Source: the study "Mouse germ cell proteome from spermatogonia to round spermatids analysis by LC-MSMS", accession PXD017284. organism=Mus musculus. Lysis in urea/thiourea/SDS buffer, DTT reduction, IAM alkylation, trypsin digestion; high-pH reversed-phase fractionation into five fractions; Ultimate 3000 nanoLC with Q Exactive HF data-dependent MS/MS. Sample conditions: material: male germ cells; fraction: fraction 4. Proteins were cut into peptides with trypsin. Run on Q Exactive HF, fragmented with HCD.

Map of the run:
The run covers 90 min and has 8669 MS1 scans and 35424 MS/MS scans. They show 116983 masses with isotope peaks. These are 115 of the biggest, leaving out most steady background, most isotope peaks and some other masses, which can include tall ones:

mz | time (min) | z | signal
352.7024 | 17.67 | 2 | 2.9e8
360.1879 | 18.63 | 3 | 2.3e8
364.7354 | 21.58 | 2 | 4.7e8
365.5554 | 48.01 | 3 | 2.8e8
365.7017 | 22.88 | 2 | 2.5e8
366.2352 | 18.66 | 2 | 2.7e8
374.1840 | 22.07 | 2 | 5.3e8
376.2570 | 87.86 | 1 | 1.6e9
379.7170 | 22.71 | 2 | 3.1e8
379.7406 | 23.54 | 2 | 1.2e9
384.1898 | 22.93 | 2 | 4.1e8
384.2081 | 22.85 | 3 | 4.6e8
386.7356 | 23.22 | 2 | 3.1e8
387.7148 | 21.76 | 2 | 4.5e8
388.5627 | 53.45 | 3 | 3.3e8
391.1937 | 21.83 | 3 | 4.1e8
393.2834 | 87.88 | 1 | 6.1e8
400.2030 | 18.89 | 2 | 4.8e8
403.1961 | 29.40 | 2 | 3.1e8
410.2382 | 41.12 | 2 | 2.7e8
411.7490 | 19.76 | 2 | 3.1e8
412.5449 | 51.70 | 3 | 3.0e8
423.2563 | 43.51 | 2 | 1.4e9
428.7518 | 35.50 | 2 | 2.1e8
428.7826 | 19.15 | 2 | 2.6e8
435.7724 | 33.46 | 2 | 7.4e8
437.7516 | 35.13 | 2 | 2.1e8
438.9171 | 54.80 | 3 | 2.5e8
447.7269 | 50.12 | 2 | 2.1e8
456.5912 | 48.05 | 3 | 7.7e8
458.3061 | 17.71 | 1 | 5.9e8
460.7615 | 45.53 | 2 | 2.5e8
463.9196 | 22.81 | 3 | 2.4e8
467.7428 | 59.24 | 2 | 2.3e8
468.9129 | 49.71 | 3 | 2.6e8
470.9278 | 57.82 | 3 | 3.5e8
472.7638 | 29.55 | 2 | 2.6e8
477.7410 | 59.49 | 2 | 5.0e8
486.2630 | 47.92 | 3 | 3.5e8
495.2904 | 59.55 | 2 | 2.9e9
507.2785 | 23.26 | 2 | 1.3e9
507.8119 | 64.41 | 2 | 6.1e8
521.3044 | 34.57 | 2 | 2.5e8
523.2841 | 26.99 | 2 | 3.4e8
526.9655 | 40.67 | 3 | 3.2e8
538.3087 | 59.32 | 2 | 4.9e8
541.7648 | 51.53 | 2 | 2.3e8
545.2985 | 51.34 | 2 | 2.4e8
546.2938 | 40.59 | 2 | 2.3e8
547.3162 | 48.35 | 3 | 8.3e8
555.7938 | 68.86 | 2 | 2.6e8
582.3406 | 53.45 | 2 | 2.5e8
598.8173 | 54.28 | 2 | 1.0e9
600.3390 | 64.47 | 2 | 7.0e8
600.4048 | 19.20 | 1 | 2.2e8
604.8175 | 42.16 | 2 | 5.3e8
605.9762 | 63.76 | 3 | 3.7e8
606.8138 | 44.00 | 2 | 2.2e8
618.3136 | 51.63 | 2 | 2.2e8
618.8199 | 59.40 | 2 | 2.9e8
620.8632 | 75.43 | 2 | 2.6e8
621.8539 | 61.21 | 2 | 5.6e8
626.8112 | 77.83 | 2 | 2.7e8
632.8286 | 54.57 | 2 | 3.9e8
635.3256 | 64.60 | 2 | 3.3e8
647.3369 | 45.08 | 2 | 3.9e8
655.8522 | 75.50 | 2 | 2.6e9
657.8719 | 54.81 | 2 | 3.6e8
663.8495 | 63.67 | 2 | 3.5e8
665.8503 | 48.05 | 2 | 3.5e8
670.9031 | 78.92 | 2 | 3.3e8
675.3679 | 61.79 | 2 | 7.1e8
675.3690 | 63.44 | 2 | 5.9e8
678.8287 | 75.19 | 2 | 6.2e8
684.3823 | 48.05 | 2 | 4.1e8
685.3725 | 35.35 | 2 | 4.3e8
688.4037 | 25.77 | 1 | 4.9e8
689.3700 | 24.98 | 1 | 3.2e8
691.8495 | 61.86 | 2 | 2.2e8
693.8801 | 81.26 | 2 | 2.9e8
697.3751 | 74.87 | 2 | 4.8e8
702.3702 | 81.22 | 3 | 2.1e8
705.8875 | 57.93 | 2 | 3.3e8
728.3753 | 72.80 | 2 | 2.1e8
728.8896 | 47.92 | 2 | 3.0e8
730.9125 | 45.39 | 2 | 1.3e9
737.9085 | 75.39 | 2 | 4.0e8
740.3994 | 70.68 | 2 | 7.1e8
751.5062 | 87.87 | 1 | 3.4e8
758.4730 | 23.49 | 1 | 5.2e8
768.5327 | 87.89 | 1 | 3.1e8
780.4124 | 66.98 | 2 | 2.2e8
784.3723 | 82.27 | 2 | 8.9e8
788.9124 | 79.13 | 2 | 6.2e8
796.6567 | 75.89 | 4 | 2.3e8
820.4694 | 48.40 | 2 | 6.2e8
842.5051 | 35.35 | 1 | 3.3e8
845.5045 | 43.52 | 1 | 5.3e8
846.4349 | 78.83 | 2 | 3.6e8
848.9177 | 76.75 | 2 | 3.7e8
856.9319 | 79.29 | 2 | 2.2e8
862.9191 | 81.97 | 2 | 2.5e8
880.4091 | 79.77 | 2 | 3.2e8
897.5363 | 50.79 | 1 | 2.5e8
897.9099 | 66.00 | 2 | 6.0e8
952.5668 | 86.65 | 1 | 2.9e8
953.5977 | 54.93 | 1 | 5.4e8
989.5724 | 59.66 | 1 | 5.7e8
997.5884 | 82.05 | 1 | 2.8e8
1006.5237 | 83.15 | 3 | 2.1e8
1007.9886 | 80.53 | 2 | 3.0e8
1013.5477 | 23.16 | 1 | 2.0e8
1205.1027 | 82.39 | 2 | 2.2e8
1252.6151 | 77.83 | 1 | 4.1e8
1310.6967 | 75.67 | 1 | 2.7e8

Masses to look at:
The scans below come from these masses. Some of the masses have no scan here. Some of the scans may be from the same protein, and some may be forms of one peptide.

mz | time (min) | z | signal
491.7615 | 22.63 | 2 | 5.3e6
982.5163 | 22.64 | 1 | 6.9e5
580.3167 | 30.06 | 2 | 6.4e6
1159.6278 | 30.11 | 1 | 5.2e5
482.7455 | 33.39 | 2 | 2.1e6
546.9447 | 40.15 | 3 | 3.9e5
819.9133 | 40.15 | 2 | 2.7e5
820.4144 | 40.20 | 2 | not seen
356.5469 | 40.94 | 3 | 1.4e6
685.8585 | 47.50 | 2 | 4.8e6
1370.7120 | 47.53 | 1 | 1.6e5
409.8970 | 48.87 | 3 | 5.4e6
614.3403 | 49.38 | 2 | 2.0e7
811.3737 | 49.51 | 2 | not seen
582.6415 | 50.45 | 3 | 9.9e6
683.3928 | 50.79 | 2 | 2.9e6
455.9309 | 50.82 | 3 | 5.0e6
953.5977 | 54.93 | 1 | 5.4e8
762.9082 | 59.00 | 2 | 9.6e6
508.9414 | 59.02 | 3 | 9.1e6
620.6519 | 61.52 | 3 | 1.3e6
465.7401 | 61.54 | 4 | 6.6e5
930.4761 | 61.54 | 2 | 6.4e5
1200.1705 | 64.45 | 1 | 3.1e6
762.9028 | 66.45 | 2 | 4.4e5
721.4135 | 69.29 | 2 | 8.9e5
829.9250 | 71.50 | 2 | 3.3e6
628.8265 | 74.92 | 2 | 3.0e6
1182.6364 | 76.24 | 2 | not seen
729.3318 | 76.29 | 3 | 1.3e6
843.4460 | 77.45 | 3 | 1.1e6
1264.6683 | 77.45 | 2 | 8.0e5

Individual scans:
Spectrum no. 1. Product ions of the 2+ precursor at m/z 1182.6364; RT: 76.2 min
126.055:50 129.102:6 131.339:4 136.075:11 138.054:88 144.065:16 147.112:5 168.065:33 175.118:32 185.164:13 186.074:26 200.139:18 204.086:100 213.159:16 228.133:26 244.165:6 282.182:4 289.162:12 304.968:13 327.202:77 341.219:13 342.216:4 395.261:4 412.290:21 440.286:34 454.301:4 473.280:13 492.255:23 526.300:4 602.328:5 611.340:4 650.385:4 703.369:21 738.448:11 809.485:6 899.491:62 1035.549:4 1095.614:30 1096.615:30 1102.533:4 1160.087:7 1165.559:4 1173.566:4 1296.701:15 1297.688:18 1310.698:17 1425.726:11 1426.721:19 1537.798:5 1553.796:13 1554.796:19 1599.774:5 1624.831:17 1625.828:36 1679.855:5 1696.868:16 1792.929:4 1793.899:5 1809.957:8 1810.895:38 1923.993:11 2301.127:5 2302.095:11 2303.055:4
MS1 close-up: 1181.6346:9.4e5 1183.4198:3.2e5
Possible peptides:
1. VINIINAAQEN(deam)SPVPVTEALNR as its M+1 isotope - medium
2. VINIINAAQ(deam)ENSPVPVTEALNR as its M+1 isotope - very low
Protein: High affinity cAMP-specific and IBMX-insensitive 3',5'-cyclic phosphodiesterase 8A (Pde8a, O88502)
Peak identities, assuming the first:
y1	175.118
a2	185.164
int(IN-CO)	200.139
b2	213.159
int(IN)	228.133
y2	289.162
b3	327.202
int(INI)	341.219
a4	412.290
b4	440.286
int(INII)	454.301
y4	473.280
y5	602.328
int(PVTEAL)	611.340
b6-NH3	650.385
y6	703.369
b7	738.448
b8	809.485
y8	899.491
y10	1095.614
y10 M+1	1096.615
y12	1297.688
y13	1426.721
y14	1554.796
y15	1625.828
y16-NH3	1679.855
y16	1696.868
y17-NH3	1793.899
y17	1810.895
y18	1923.993

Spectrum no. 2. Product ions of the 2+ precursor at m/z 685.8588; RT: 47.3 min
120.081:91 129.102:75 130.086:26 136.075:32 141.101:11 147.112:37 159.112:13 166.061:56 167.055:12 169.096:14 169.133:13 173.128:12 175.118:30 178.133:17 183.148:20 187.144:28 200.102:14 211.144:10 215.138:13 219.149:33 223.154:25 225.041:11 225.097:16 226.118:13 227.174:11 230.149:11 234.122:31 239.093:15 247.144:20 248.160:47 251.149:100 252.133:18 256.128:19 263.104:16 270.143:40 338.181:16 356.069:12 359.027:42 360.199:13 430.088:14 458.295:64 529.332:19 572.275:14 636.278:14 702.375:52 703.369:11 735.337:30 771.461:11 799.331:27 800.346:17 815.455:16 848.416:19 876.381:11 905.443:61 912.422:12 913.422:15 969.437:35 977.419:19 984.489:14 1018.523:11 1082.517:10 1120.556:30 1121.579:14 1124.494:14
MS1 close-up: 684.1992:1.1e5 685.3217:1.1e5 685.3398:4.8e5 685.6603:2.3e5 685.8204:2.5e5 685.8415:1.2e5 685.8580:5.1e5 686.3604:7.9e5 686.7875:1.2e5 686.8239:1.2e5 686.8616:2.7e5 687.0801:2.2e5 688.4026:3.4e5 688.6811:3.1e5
Possible peptides:
1. IHSMMIEAPITK - high
Protein: High affinity cAMP-specific and IBMX-insensitive 3',5'-cyclic phosphodiesterase 8A (Pde8a, O88502)
Peak identities:
y1-H2O	129.102
y1-NH3	130.086
y1	147.112
a2	223.154
y2-H2O	230.149
y2	248.160
b2	251.149
b3	338.181
y4	458.295
y5	529.332
y7	771.461
b8	913.422
Likely co-fragmented peptide: VSTLGLYM(ox)EANR [z=2] - y1 175.118, y3 360.199, y5 636.278, y7 912.422, y8 969.437

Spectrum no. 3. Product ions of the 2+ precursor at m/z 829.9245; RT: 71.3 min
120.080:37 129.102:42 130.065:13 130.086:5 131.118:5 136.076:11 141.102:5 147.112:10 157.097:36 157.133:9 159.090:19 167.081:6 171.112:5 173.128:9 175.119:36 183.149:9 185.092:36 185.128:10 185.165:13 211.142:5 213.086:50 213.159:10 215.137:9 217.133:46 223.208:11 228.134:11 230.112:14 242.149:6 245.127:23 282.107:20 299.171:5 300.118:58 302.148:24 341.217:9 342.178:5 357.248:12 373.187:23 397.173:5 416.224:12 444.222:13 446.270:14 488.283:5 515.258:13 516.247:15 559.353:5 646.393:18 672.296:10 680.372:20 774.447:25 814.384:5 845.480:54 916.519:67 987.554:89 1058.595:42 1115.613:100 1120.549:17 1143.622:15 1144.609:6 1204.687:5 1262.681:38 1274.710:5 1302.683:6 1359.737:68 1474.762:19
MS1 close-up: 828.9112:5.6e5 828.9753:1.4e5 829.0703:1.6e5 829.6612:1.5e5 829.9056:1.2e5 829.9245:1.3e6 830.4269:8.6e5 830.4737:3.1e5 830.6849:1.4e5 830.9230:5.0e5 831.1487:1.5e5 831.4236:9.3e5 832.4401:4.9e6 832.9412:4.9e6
Possible peptides:
1. SPDPFGAAAAQSLSLAR - high
Protein: TSC22 domain family protein 4 (Tsc22d4, Q9EQN3)
Peak identities:
immonium F	120.080
a2	157.097
int(LA-CO)	157.133
b2-H2O	167.081
y1	175.119
b2	185.092
int(LA)	185.128
int(PD)	213.086
int(PF-CO)	217.133
int(PF)	245.127
b3-H2O	282.107
b3	300.118
int(PFG)	302.148
int(AAAQ)	342.178
int(PFGA)	373.187
b4	397.173
int(PFGAA)	444.222
y4	446.270
int(PFGAAA)	515.258
y5	559.353
y6	646.393
b7	672.296
y14 2+	680.372
y7	774.447
y8	845.480
y9	916.519
y10	987.554
y11	1058.595
y12	1115.613
y13	1262.681
y14	1359.737
y15	1474.762

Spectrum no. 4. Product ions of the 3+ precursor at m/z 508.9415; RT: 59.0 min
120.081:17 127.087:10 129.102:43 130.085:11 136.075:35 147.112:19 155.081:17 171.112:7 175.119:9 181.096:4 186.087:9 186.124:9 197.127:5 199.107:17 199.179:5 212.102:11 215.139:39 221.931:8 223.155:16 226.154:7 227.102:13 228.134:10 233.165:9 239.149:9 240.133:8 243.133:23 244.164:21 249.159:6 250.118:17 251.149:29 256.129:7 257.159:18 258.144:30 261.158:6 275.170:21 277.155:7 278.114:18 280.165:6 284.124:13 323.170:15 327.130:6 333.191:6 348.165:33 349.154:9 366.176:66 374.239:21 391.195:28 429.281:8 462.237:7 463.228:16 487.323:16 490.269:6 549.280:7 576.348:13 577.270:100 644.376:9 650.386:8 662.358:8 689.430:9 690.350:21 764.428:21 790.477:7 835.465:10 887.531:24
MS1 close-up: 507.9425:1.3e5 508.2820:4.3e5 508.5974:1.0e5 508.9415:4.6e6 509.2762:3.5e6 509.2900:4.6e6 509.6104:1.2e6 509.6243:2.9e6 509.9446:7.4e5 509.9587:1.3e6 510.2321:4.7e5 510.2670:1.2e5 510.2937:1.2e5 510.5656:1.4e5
Possible peptides:
1. HLDPNLANYLVQK - high
Protein: Histone-lysine N-methyltransferase SUV39H1 (Suv39h1, O54864)
Peak identities:
y1-H2O	129.102
y1-NH3	130.085
immonium Y	136.075
y1	147.112
int(AN)	186.087
int(PN)	212.102
a2	223.155
int(NL)	228.134
y4 2+	244.164
int(YL-CO)	249.159
int(NY-CO)	250.118
b2	251.149
y2-H2O	257.159
y2-NH3	258.144
y2	275.170
int(YL)	277.155
int(NY)	278.114
int(DPN)	327.130
b3-H2O	348.165
b3	366.176
y3	374.239
int(NYL)	391.195
b4	463.228
y4	487.323
a5	549.280
b5	577.270
y5	650.386
a6	662.358
b6	690.350
y6	764.428
y7	835.465

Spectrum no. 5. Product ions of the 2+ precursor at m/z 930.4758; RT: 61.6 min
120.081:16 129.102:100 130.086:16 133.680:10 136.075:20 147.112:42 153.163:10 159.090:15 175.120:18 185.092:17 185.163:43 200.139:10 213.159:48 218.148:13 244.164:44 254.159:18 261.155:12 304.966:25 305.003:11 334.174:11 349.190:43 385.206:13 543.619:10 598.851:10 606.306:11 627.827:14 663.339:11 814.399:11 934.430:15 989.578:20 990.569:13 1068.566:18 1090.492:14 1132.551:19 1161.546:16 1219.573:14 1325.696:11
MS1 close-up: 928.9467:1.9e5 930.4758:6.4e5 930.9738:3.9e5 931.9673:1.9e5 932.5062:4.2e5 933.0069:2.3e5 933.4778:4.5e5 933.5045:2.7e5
Possible peptides:
1. KIGSAELAFEHAAWMAK - high
Protein: Trafficking protein particle complex subunit 11 (Trappc11, B2RXC1)
Peak identities:
immonium F	120.081
y1-H2O	129.102
y1-NH3	130.086
y1	147.112
immonium W	159.090
y2-H2O	200.139
y2	218.148
y3	349.190
int(AELA)	385.206
y5	606.306
b12 2+	627.827
b13 2+	663.339
y7	814.399
y9	1090.492
y10	1161.546
b13	1325.696

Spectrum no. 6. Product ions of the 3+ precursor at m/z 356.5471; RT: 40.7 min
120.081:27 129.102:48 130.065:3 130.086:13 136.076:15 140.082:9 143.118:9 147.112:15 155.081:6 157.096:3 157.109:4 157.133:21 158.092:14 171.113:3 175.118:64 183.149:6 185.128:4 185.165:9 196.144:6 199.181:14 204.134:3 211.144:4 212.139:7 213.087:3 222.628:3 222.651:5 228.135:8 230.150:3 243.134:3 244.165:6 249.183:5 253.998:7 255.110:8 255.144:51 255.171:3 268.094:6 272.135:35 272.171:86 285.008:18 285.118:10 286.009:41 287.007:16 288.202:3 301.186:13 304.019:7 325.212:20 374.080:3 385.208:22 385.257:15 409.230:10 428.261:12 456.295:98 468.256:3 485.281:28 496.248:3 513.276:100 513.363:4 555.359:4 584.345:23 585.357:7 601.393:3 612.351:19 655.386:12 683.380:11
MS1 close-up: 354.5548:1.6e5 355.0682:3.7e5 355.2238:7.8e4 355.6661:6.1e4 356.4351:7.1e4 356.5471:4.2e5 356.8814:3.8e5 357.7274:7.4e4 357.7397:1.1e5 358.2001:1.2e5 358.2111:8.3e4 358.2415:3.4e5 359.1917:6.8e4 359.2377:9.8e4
Possible peptides:
1. RDLAGVALPR - high
Protein: WD repeat-containing protein 90 (Wdr90, Q6ZPG2)
Peak identities:
int(GV-CO)	129.102
int(VA-CO)	143.118
int(GV)	157.096
y1-H2O	157.109
int(LA-CO)	157.133
y1-NH3	158.092
int(VA)	171.113
y1	175.118
int(LP-CO)	183.149
int(LA)	185.128
int(LP)	211.144
int(AGV)	228.135
b2-NH3	255.110
y2-NH3	255.144
b2	272.135
y2	272.171
y3	385.257
y4	456.295
a5	485.281
b5-NH3	496.248
b5	513.276
y5	555.359
b6	612.351
a7	655.386
b7	683.380

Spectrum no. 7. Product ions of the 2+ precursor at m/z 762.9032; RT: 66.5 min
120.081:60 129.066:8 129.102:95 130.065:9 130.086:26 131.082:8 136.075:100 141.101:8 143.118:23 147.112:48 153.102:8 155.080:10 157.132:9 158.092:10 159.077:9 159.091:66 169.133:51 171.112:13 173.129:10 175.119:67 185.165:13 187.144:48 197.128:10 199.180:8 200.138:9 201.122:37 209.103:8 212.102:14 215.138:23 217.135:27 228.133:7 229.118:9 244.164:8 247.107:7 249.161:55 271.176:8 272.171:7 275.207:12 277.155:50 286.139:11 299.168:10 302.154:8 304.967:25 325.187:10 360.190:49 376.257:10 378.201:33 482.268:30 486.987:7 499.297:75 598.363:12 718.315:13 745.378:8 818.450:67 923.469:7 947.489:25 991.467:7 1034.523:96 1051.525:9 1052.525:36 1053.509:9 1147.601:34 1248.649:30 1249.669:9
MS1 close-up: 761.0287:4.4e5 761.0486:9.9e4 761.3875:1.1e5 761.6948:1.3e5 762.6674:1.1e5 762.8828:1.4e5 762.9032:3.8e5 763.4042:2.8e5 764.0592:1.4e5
Possible peptides:
1. LYTISEGYVPNLR - high
Protein: Oncoprotein-induced transcript 3 protein (Oit3, Q8R4V5)
Peak identities:
immonium Y	136.075
y1-NH3	158.092
int(VP-CO)	169.133
int(IS-CO)	173.129
y1	175.119
int(TI-CO)	187.144
int(VP)	197.128
int(NL-CO)	200.138
int(IS)	201.122
int(PN)	212.102
int(TI)	215.138
int(NL)	228.133
a2	249.161
y2-NH3	271.176
b2	277.155
int(PNL)	325.187
b3-H2O	360.190
b3	378.201
y4-NH3	482.268
y4	499.297
y5	598.363
y7	818.450
y8	947.489
y9	1034.523
y10	1147.601
y11	1248.649

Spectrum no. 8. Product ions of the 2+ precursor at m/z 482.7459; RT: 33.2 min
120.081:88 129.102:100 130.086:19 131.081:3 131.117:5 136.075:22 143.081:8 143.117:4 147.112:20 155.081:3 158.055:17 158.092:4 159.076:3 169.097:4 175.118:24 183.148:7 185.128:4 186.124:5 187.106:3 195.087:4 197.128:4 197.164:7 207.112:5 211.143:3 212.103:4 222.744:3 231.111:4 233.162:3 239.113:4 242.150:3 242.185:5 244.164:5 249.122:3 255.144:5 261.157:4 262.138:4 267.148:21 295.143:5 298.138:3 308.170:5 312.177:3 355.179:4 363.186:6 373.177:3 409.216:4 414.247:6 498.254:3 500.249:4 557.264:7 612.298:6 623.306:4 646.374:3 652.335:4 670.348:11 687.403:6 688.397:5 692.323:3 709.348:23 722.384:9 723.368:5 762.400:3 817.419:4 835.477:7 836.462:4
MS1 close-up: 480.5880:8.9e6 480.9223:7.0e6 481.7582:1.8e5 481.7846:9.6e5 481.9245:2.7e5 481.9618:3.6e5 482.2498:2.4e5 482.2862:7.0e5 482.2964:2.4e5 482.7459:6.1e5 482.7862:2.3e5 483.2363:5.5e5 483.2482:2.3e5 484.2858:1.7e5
Possible peptides:
1. FFLGHTDK - high
Protein: WD repeat-containing protein 90 (Wdr90, Q6ZPG2)
Peak identities:
immonium F	120.081
y1-H2O	129.102
y1-NH3	130.086
y1	147.112
y2	262.138
a2	267.148
b2	295.143
int(LGH)	308.170
y3	363.186
y7 2+	409.216
y4	500.249
y5	557.264
y6-H2O	652.335
y6	670.348
y7	817.419

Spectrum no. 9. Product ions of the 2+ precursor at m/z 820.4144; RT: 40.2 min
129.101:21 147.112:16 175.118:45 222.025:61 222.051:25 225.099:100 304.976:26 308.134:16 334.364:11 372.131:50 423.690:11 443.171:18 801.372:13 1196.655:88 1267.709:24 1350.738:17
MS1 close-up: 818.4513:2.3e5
Possible peptides:
1. SHM(ox)APVLALSTEPNR as its M+1 isotope - medium
Protein: WD repeat-containing protein 90 (Wdr90, Q6ZPG2), if the peptide is right
Peak identities:
y1	175.118
b2	225.099
b3-CH4SO	308.134
b3	372.131
b4	443.171
y11	1196.655
y12	1267.709
y13-CH4SO	1350.738

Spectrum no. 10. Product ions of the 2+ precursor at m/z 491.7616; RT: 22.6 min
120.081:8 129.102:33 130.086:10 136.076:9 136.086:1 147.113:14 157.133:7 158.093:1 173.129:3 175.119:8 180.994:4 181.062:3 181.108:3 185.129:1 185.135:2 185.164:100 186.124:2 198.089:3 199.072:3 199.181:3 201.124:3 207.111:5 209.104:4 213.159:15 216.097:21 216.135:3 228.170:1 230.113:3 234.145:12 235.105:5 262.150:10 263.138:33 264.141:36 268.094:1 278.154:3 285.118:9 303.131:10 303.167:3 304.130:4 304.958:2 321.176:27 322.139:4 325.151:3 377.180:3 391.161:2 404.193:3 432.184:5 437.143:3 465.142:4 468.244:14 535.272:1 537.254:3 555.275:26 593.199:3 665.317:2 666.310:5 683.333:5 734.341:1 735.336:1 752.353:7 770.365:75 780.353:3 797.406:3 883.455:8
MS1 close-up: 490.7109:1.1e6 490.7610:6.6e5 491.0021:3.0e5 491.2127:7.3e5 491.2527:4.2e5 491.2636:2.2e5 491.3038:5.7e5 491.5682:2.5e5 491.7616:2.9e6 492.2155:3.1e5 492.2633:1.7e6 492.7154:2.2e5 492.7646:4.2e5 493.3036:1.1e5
Possible peptides:
1. VISQSFSSK - high
Protein: DNA endonuclease RBBP8 (Rbbp8, Q80YR6)
Peak identities:
immonium F	120.081
y1-H2O	129.102
y1-NH3	130.086
y1	147.113
int(IS-CO)	173.129
a2	185.164
int(SQ-H2O)	198.089
int(IS)	201.124
int(SF-CO)	207.111
b2	213.159
int(SQ)	216.097
y2-H2O	216.135
y2	234.145
int(SF)	235.105
int(SQS-H2O)	285.118
int(SQS)	303.131
y3-H2O	303.167
int(SFS-H2O)	304.130
y3	321.176
int(SFS)	322.139
y4	468.244
y5	555.275
y6-H2O	665.317
y6-NH3	666.310
y6	683.333
y7-H2O	752.353
y7	770.365
y8	883.455

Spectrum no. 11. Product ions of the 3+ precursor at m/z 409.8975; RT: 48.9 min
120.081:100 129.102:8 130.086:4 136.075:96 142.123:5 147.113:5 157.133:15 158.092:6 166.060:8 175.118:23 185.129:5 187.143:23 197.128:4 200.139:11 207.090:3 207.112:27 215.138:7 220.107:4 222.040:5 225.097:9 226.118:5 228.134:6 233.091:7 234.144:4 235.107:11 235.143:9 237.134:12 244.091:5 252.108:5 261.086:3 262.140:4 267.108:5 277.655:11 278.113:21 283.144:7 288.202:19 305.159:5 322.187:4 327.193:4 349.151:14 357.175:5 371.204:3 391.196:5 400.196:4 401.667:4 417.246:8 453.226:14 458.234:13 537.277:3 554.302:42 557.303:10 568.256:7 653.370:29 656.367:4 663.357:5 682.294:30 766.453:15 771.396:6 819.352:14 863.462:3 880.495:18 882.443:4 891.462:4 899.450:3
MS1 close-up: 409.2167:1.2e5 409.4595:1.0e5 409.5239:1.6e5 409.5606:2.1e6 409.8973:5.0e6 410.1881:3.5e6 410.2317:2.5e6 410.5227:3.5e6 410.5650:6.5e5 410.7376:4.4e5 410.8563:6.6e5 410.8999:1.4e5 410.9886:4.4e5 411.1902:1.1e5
Possible peptides:
1. IAYNLVHELR - high
Protein: Trafficking protein particle complex subunit 11 (Trappc11, B2RXC1)
Peak identities:
immonium Y	136.075
a2	157.133
y1-NH3	158.092
y1	175.118
b2	185.129
y4 2+	277.655
y2	288.202
y5 2+	327.193
int(AYN)	349.151
int(YNL)	391.196
y3	417.246
y4-NH3	537.277
y4	554.302
b5-H2O	557.303
y5	653.370
y6	766.453
y7-NH3	863.462
y7	880.495
Likely co-fragmented peptide: FYVHNDMFR [z=3] - y2 322.187, y3 453.226, y4 568.256, y5 682.294, y6 819.352

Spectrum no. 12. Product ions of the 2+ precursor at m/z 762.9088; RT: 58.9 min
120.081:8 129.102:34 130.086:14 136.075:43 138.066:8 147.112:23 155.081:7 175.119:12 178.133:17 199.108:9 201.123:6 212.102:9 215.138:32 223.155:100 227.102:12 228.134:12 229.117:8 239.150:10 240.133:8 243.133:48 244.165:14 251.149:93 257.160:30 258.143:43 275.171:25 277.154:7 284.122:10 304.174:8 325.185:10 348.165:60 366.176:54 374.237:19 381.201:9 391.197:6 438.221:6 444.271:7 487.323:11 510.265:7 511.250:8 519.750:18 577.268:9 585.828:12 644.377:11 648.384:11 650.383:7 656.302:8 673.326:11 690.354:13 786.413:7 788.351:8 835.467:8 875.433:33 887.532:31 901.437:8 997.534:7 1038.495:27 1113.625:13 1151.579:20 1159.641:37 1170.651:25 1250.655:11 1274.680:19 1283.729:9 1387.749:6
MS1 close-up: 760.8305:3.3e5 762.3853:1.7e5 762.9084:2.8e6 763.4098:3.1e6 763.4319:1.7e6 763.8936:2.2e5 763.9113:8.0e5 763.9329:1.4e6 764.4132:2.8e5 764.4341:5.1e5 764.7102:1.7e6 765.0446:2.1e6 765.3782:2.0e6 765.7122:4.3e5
The same neutral mass as scan 4, at another charge and at about the same time. Shared peaks include scan 4's b5, b6, y1, y2, y3, y4, y5 and y7.
Possible peptides:
1. HLDPNLANYLVQK - high
Protein: Histone-lysine N-methyltransferase SUV39H1 (Suv39h1, O54864)
Peak identities:
y1-H2O	129.102
y1-NH3	130.086
immonium Y	136.075
y1	147.112
int(LD-CO)	201.123
int(PN)	212.102
a2	223.155
int(NL)	228.134
int(LD)	229.117
b2	251.149
y2-H2O	257.160
y2-NH3	258.143
y2	275.171
int(YL)	277.154
int(PNL)	325.185
b3-H2O	348.165
b3	366.176
y3	374.237
b7 2+	381.201
int(NYL)	391.197
b8 2+	438.221
y4	487.323
int(PNLAN)	510.265
b9 2+	519.750
b5	577.268
y5	650.383
b6-NH3	673.326
b6	690.354
y7	835.467
b8	875.433
b9	1038.495
b10	1151.579
y10	1159.641
b11	1250.655
y11	1274.680
y12	1387.749

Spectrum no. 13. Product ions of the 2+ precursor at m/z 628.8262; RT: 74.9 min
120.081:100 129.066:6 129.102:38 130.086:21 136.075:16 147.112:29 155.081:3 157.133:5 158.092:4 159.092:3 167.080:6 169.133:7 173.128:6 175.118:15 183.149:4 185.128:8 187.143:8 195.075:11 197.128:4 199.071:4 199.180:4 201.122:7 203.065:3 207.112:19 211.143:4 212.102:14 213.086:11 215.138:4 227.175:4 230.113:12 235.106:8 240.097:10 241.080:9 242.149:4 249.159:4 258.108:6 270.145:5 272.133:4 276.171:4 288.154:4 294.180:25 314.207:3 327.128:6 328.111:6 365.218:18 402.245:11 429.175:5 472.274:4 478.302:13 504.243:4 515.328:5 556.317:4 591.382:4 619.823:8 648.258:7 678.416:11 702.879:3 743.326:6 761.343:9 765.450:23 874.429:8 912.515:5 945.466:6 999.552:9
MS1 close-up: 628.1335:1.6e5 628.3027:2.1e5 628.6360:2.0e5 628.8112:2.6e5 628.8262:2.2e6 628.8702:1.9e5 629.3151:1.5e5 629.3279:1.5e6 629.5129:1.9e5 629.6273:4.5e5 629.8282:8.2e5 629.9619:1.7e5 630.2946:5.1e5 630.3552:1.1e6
Possible peptides:
1. QESFSSILAFK - high
Protein: Cholesterol transporter ABCA5 (Abca5, Q8K448)
Peak identities:
immonium F	120.081
y1-H2O	129.102
y1-NH3	130.086
y1	147.112
int(LA-CO)	157.133
int(SI-CO)	173.128
int(LA)	185.128
int(IL-CO)	199.180
int(SI)	201.122
int(SF-CO)	207.112
int(IL)	227.175
a2	230.113
int(SF)	235.106
b2-H2O	240.097
b2-NH3	241.080
b2	258.108
int(SSI-H2O)	270.145
y2-H2O	276.171
int(SSI)	288.154
y2	294.180
int(SIL)	314.207
b3-H2O	327.128
b3-NH3	328.111
y3	365.218
y4	478.302
y5	591.382
parent-H2O 2+	619.823
b6-H2O	648.258
y6	678.416
b7-H2O	761.343
y7	765.450
b8-H2O	874.429
y8	912.515
b9-H2O	945.466
y9	999.552

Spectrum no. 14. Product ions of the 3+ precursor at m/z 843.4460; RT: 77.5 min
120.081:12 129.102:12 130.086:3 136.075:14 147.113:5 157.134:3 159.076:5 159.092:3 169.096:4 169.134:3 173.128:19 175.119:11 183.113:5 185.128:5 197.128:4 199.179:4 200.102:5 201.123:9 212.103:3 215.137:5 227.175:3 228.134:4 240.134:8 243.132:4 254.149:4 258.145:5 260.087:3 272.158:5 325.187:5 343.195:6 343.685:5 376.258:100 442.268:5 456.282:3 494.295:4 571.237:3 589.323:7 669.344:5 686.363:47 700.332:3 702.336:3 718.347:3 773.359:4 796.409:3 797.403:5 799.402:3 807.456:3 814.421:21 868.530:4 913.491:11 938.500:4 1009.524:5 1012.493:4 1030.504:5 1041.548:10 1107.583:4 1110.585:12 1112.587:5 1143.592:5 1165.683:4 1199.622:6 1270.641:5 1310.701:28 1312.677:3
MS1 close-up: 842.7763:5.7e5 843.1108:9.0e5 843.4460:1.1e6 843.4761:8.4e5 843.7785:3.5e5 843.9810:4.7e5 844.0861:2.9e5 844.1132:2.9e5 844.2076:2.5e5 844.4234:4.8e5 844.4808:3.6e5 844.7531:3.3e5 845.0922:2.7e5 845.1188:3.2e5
Possible peptides:
1. VSALALN(deam)GSDTLLASAQVQPPSMVR as its M+2 isotope - fairly high
Protein: WD repeat-containing protein 90 (Wdr90, Q6ZPG2)
Peak identities:
b2-H2O	169.096
y1	175.119
b3-H2O	240.134
int(SAL-H2O)	254.149
b3	258.145
int(N(deam)GS)	260.087
int(SAL)	272.158
int(VQP)	325.187
int(SALA)	343.195
y6 2+	343.685
b5	442.268
y6-NH3	669.344
y6	686.363
b9-H2O	796.409
b9-NH3	797.403
b9	814.421
y8	913.491
b11-H2O	1012.493
b11	1030.504
y9	1041.548
y10	1112.587
b12	1143.592
y11	1199.622
y12	1270.641

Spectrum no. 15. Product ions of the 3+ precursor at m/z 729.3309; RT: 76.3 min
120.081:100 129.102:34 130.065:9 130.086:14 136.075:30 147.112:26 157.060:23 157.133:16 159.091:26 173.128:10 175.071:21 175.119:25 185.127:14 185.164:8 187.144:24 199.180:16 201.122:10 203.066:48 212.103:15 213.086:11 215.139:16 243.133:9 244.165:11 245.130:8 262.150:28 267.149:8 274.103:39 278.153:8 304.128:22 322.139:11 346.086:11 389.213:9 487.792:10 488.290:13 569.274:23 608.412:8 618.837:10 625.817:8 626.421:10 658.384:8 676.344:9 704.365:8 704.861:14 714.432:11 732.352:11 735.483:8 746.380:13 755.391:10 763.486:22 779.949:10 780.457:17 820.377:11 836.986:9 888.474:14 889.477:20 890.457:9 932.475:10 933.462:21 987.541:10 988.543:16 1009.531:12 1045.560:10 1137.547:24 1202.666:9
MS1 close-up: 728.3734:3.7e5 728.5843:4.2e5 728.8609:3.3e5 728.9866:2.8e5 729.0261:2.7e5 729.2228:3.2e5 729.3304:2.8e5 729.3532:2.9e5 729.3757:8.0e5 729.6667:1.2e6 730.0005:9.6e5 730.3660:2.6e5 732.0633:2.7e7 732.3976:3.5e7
Possible peptides: no confident match

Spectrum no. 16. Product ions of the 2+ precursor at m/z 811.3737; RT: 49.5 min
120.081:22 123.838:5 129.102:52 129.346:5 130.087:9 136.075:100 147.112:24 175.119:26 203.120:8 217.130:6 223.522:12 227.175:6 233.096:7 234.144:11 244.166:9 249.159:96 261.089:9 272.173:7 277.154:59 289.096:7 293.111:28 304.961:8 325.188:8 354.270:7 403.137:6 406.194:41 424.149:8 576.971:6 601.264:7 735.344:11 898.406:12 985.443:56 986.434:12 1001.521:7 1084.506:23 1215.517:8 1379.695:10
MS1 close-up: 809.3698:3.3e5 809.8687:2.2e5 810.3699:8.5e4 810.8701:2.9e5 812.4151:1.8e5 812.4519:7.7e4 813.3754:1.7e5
Possible peptides:
1. LYEMVSYC(cam)QNVSK as its M+1 isotope - high
Protein: ATP-dependent DNA helicase Q1 (Recql, Q9Z129)
Peak identities:
y1-H2O	129.102
y1-NH3	130.087
immonium Y	136.075
y1	147.112
int(EM-CO)	233.096
y2	234.144
a2	249.159
int(EM)	261.089
b2	277.154
int(C(cam)Q)	289.096
int(YE)	293.111
int(C(cam)QN)	403.137
b3	406.194
y6	735.344
y7	898.406
y8	985.443
y9	1084.506

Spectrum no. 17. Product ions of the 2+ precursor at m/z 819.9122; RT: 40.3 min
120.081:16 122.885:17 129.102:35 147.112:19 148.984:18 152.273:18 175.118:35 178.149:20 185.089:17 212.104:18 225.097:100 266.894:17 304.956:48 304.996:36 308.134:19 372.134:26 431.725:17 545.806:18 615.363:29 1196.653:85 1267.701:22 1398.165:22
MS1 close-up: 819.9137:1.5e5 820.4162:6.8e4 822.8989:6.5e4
Possible peptides:
1. SHM(ox)APVLALSTEPNR - fairly high
Protein: WD repeat-containing protein 90 (Wdr90, Q6ZPG2)
Peak identities:
y1	175.118
int(PN)	212.104
b2	225.097
b3-CH4SO	308.134
b3	372.134
y11	1196.653
y12	1267.701

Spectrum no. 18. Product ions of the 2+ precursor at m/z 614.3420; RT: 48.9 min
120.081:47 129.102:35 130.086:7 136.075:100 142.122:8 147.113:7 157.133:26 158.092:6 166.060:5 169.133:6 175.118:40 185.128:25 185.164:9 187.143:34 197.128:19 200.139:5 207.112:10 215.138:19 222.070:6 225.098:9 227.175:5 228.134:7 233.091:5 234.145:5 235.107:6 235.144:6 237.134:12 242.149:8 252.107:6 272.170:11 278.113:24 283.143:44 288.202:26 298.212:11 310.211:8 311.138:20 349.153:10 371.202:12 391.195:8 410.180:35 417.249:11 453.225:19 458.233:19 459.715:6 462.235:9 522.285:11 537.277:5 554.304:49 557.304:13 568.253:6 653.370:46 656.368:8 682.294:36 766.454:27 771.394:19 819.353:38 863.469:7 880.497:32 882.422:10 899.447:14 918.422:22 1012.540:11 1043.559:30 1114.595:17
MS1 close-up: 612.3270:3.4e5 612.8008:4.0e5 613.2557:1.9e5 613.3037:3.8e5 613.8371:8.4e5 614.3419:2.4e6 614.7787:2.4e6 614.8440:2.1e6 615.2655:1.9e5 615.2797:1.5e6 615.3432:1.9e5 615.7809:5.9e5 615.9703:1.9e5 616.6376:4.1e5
The same neutral mass as scan 11, in a different charge state and at about the same time. Recurring here: scan 11's b2, y1, y2, y4, y5, y6 and y7.
Possible peptides:
1. IAYNLVHELR - high
Protein: Trafficking protein particle complex subunit 11 (Trappc11, B2RXC1)
Peak identities:
immonium Y	136.075
a2	157.133
y1-NH3	158.092
y1	175.118
b2	185.128
int(NL-CO)	200.139
int(AY-CO)	207.112
int(NL)	228.134
int(AY)	235.107
int(VH)	237.134
int(YN)	278.113
y2	288.202
int(YNL)	391.195
b4	462.235
y8 2+	522.285
y4-NH3	537.277
y4	554.304
b5-H2O	557.304
y5	653.370
b6-H2O	656.368
y6	766.454
y7-NH3	863.469
y7	880.497
y8	1043.559
y9	1114.595
Likely co-fragmented peptide: FYVHNDMFR [z=2] - b2 311.138, y3 453.225, y4 568.253, y5 682.294, y6 819.353, y7 918.422

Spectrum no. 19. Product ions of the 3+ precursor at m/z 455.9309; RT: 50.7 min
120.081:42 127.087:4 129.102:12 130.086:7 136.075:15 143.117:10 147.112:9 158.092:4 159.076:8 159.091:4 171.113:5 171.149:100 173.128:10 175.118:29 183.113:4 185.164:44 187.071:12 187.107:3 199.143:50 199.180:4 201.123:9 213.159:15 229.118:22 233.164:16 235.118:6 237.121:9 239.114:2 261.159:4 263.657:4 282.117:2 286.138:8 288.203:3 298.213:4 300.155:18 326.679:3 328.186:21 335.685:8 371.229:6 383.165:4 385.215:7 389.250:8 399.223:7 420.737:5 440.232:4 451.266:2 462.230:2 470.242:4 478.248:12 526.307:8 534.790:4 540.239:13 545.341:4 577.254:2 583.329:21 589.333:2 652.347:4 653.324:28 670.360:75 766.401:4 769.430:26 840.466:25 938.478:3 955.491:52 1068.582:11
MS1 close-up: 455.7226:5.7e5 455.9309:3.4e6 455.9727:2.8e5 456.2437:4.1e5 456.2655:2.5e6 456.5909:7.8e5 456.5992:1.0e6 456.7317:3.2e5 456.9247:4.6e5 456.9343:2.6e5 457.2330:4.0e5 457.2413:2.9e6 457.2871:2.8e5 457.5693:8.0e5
Possible peptides:
1. VVVLDAVSGHTLR - high
Protein: WD repeat-containing protein 90 (Wdr90, Q6ZPG2)
Peak identities:
int(AV-CO)	143.117
y1-NH3	158.092
int(DA-CO)	159.076
int(AV)	171.113
a2	171.149
y1	175.118
int(VL-CO)	185.164
int(DA)	187.071
int(VS)	187.107
b2	199.143
int(LD-CO)	201.123
int(VL)	213.159
int(LD)	229.118
int(HT)	239.114
y4 2+	263.657
int(SGH)	282.117
int(DAV)	286.138
y2	288.203
b3	298.213
int(LDA)	300.155
y6-H2O 2+	326.679
int(VLD)	328.186
y6 2+	335.685
int(SGHT)	383.165
y7 2+	385.215
y3	389.250
int(VLDA)	399.223
y8 2+	420.737
y9 2+	478.248
y4	526.307
y10 2+	534.790
y5	583.329
y6-H2O	652.347
y6	670.360
y7	769.430
y8	840.466
y9	955.491
y10	1068.582

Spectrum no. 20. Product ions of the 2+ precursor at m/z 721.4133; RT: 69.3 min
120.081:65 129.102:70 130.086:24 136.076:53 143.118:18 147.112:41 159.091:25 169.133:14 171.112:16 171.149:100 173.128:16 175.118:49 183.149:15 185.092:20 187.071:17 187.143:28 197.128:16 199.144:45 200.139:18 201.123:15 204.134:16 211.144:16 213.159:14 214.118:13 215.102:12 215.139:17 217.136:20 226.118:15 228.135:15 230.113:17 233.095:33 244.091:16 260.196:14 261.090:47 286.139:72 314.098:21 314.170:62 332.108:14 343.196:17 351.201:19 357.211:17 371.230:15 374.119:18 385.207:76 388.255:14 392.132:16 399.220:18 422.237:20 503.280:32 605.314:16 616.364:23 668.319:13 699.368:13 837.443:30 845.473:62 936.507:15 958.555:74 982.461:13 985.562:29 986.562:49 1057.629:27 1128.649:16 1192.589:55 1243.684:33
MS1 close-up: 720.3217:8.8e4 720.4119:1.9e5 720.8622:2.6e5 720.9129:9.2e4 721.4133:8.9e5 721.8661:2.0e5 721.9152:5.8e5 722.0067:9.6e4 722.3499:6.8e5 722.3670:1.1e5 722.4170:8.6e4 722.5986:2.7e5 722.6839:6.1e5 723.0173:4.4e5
Possible peptides:
1. VVN(deam)AVLTQIDQIK - high
Protein: Pachytene checkpoint protein 2 homolog (Trip13, Q3UA06)
Peak identities:
y1-H2O	129.102
y1-NH3	130.086
y1	147.112
a2	171.149
b2	199.144
y2	260.196
int(VN(deam)A)	286.139
b3	314.170
int(LTQ)	343.196
a4	357.211
y3-NH3	371.230
b4	385.207
y3	388.255
int(N(deam)AVL)	399.220
y4	503.280
y5	616.364
y7	845.473
y8	958.555
y9	1057.629
y10	1128.649
y11	1243.684

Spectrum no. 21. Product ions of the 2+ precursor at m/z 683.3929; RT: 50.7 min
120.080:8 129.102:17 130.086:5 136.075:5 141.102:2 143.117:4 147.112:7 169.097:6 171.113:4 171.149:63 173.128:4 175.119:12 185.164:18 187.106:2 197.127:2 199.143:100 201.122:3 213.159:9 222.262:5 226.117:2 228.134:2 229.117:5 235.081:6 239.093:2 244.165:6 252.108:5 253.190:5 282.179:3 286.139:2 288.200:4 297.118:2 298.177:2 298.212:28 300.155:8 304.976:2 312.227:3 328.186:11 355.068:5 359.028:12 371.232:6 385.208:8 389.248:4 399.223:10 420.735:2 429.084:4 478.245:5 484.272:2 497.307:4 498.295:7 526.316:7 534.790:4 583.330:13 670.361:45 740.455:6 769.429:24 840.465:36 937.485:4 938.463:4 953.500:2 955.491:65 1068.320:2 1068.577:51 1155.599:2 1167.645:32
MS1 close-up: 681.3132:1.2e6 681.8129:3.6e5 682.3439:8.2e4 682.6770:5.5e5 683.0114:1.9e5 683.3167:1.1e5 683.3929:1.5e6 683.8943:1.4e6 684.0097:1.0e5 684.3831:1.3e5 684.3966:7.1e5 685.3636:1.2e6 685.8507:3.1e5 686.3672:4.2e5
The same neutral mass as scan 19, at another charge and at about the same time. Shared peaks include scan 19's y6, y7, y8, y8 2+, y9, y9 2+, y10 and y10 2+.
Possible peptides:
1. VVVLDAVSGHTLR - high
Protein: WD repeat-containing protein 90 (Wdr90, Q6ZPG2)
Peak identities:
int(AV-CO)	143.117
int(VS-H2O)	169.097
int(AV)	171.113
a2	171.149
y1	175.119
int(VL-CO)	185.164
int(VS)	187.106
b2	199.143
int(LD-CO)	201.122
int(VL)	213.159
int(LD)	229.117
int(DAV)	286.139
y2	288.200
b3	298.212
int(LDA)	300.155
int(VVL)	312.227
int(VLD)	328.186
y3	389.248
int(VLDA)	399.223
y8 2+	420.735
y9 2+	478.245
b5	526.316
y10 2+	534.790
y5	583.330
y6	670.361
y7	769.429
y8	840.465
y9-H2O	937.485
y9-NH3	938.463
y9	955.491
y10	1068.577
y11	1167.645

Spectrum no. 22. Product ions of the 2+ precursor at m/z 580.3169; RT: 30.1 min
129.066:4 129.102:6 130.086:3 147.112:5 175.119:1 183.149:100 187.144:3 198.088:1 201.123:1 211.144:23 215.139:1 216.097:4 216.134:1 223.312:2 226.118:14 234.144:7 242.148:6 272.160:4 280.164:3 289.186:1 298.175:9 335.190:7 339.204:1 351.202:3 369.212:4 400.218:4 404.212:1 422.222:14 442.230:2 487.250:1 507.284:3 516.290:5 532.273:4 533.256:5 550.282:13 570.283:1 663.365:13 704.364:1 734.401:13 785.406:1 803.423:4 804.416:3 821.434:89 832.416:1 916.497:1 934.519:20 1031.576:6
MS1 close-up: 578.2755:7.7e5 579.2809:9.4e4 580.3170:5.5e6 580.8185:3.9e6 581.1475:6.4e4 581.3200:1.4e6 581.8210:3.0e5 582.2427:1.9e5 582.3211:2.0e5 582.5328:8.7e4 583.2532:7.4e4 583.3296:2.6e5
Possible peptides:
1. GAPISAIQSTSK - high
Protein: WD repeat-containing protein 90 (Wdr90, Q6ZPG2)
Peak identities:
b2	129.066
y1-H2O	129.102
y1-NH3	130.086
y1	147.112
int(PI-CO)	183.149
int(QS-H2O)	198.088
int(IS)	201.123
int(PI)	211.144
int(QS)	216.097
y2-H2O	216.134
b3	226.118
y2	234.144
int(IQ)	242.148
int(ISA)	272.160
int(PIS-H2O)	280.164
int(PIS)	298.175
y3	335.190
b4	339.204
int(APIS)	369.212
int(SAIQ)	400.218
y4-H2O	404.212
y4	422.222
y10-H2O 2+	507.284
y10 2+	516.290
y5-H2O	532.273
y5-NH3	533.256
y5	550.282
y6	663.365
y7	734.401
y8-H2O	803.423
y8-NH3	804.416
y8	821.434
y9	934.519
y10	1031.576

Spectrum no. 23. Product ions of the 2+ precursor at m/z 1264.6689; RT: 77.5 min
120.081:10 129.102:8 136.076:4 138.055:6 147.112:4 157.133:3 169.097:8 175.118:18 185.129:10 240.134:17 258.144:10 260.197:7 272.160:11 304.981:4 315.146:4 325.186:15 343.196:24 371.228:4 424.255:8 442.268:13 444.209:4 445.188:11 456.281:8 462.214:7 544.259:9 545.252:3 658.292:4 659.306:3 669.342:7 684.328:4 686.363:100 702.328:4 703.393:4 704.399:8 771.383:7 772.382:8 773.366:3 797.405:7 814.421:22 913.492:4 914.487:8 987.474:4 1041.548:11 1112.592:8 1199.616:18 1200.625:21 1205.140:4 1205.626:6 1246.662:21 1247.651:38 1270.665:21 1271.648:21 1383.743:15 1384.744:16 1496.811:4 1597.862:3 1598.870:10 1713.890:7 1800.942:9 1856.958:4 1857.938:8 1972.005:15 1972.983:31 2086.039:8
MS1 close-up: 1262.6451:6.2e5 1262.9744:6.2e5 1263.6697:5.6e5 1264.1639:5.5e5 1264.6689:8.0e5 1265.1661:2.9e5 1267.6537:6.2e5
Possible peptides:
1. VSALALN(deam)GSDTLLASAQVQPPSMVR as its M+2 isotope - low
2. VSALALNGSDTLLASAQVQPPSMVR as its M+3 isotope - very low
The extra dalton could be deamidation or an isotope peak.
Protein: WD repeat-containing protein 90 (Wdr90, Q6ZPG2)
Peak identities, assuming the first:
int(AL-CO)	157.133
b2-H2O	169.097
y1	175.118
int(AL)	185.129
b3-H2O	240.134
b3	258.144
int(SAL)	272.160
int(VQP)	325.186
int(SALA)	343.196
b4	371.228
b5-H2O	424.255
b5	442.268
y6-NH3	669.342
y6	686.363
b9-NH3	797.405
b9	814.421
y8	913.492
y8 M+1	914.487
y9	1041.548
y10	1112.592
y11	1199.616
y11 M+1	1200.625
y24-H2O 2+	1205.140
y24-NH3 2+	1205.626
y12	1270.665
y13	1383.743
y13 M+1	1384.744
y14	1496.811
y15	1597.862
y15 M+1	1598.870
y18	1856.958
y19	1972.005

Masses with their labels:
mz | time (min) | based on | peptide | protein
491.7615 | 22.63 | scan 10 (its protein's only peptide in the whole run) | VISQSFSSK | Rbbp8 (rests on one peptide)
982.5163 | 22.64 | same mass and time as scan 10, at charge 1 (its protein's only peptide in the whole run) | VISQSFSSK | Rbbp8 (rests on one peptide)
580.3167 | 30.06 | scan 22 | GAPISAIQSTSK | Wdr90
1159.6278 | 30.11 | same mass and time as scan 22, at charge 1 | GAPISAIQSTSK | Wdr90
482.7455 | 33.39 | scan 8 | FFLGHTDK | Wdr90
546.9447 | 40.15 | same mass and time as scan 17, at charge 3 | SHM(ox)APVLALSTEPNR | Wdr90
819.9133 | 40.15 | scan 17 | SHM(ox)APVLALSTEPNR | Wdr90
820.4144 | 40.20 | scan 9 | SHM(ox)APVLALSTEPNR as its M+1 isotope (uncertain) | Wdr90, if the peptide is right
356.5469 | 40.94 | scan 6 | RDLAGVALPR | Wdr90
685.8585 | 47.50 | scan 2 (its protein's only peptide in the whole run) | IHSMMIEAPITK | Pde8a (rests on one peptide)
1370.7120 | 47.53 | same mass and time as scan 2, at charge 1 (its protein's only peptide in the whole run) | IHSMMIEAPITK | Pde8a (rests on one peptide)
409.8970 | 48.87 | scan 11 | IAYNLVHELR | Trappc11
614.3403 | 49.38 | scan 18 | IAYNLVHELR | Trappc11
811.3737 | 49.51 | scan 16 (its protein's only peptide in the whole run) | LYEMVSYC(cam)QNVSK as its M+1 isotope | Recql (rests on one peptide)
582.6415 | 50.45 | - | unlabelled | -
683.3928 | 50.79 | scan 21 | VVVLDAVSGHTLR | Wdr90
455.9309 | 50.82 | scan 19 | VVVLDAVSGHTLR | Wdr90
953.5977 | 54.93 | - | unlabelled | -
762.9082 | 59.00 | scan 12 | HLDPNLANYLVQK | Suv39h1
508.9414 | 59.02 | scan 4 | HLDPNLANYLVQK | Suv39h1
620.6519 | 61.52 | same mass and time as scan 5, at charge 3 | KIGSAELAFEHAAWMAK | Trappc11
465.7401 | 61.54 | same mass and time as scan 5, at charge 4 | KIGSAELAFEHAAWMAK | Trappc11
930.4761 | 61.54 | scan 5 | KIGSAELAFEHAAWMAK | Trappc11
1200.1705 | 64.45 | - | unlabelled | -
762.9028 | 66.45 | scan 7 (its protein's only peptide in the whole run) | LYTISEGYVPNLR | Oit3 (rests on one peptide)
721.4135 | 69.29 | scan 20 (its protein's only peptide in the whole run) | VVN(deam)AVLTQIDQIK | Trip13 (rests on one peptide)
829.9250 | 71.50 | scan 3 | SPDPFGAAAAQSLSLAR | Tsc22d4
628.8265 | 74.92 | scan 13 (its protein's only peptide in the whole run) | QESFSSILAFK | Abca5 (rests on one peptide)
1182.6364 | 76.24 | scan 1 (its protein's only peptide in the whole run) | VINIINAAQEN(deam)SPVPVTEALNR as its M+1 isotope (uncertain) | Pde8a (rests on one peptide)
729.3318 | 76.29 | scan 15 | unlabelled | -
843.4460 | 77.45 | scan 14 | VSALALN(deam)GSDTLLASAQVQPPSMVR as its M+2 isotope | Wdr90
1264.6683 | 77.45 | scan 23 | VSALALN(deam)GSDTLLASAQVQPPSMVR as its M+2 isotope (uncertain) | Wdr90

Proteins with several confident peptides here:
- Scans 1 and 2: 2 peptides of High affinity cAMP-specific and IBMX-insensitive 3',5'-cyclic phosphodiesterase 8A (Pde8a, O88502). These scans cover residues 380-413 of its 823 residues.
- Scans 5, 11 and 18: 2 peptides of Trafficking protein particle complex subunit 11 (Trappc11, B2RXC1). These scans cover residues 249-258 and 305-321 of its 1133 residues.
- Scans 6, 8, 14, 17, 19, 21, 22 and 23: 6 peptides of WD repeat-containing protein 90 (Wdr90, Q6ZPG2). These scans cover residues 187-196, 466-498, 760-774, 971-983 and 1694-1705 of its 1874 residues. Scan 9 may belong here too.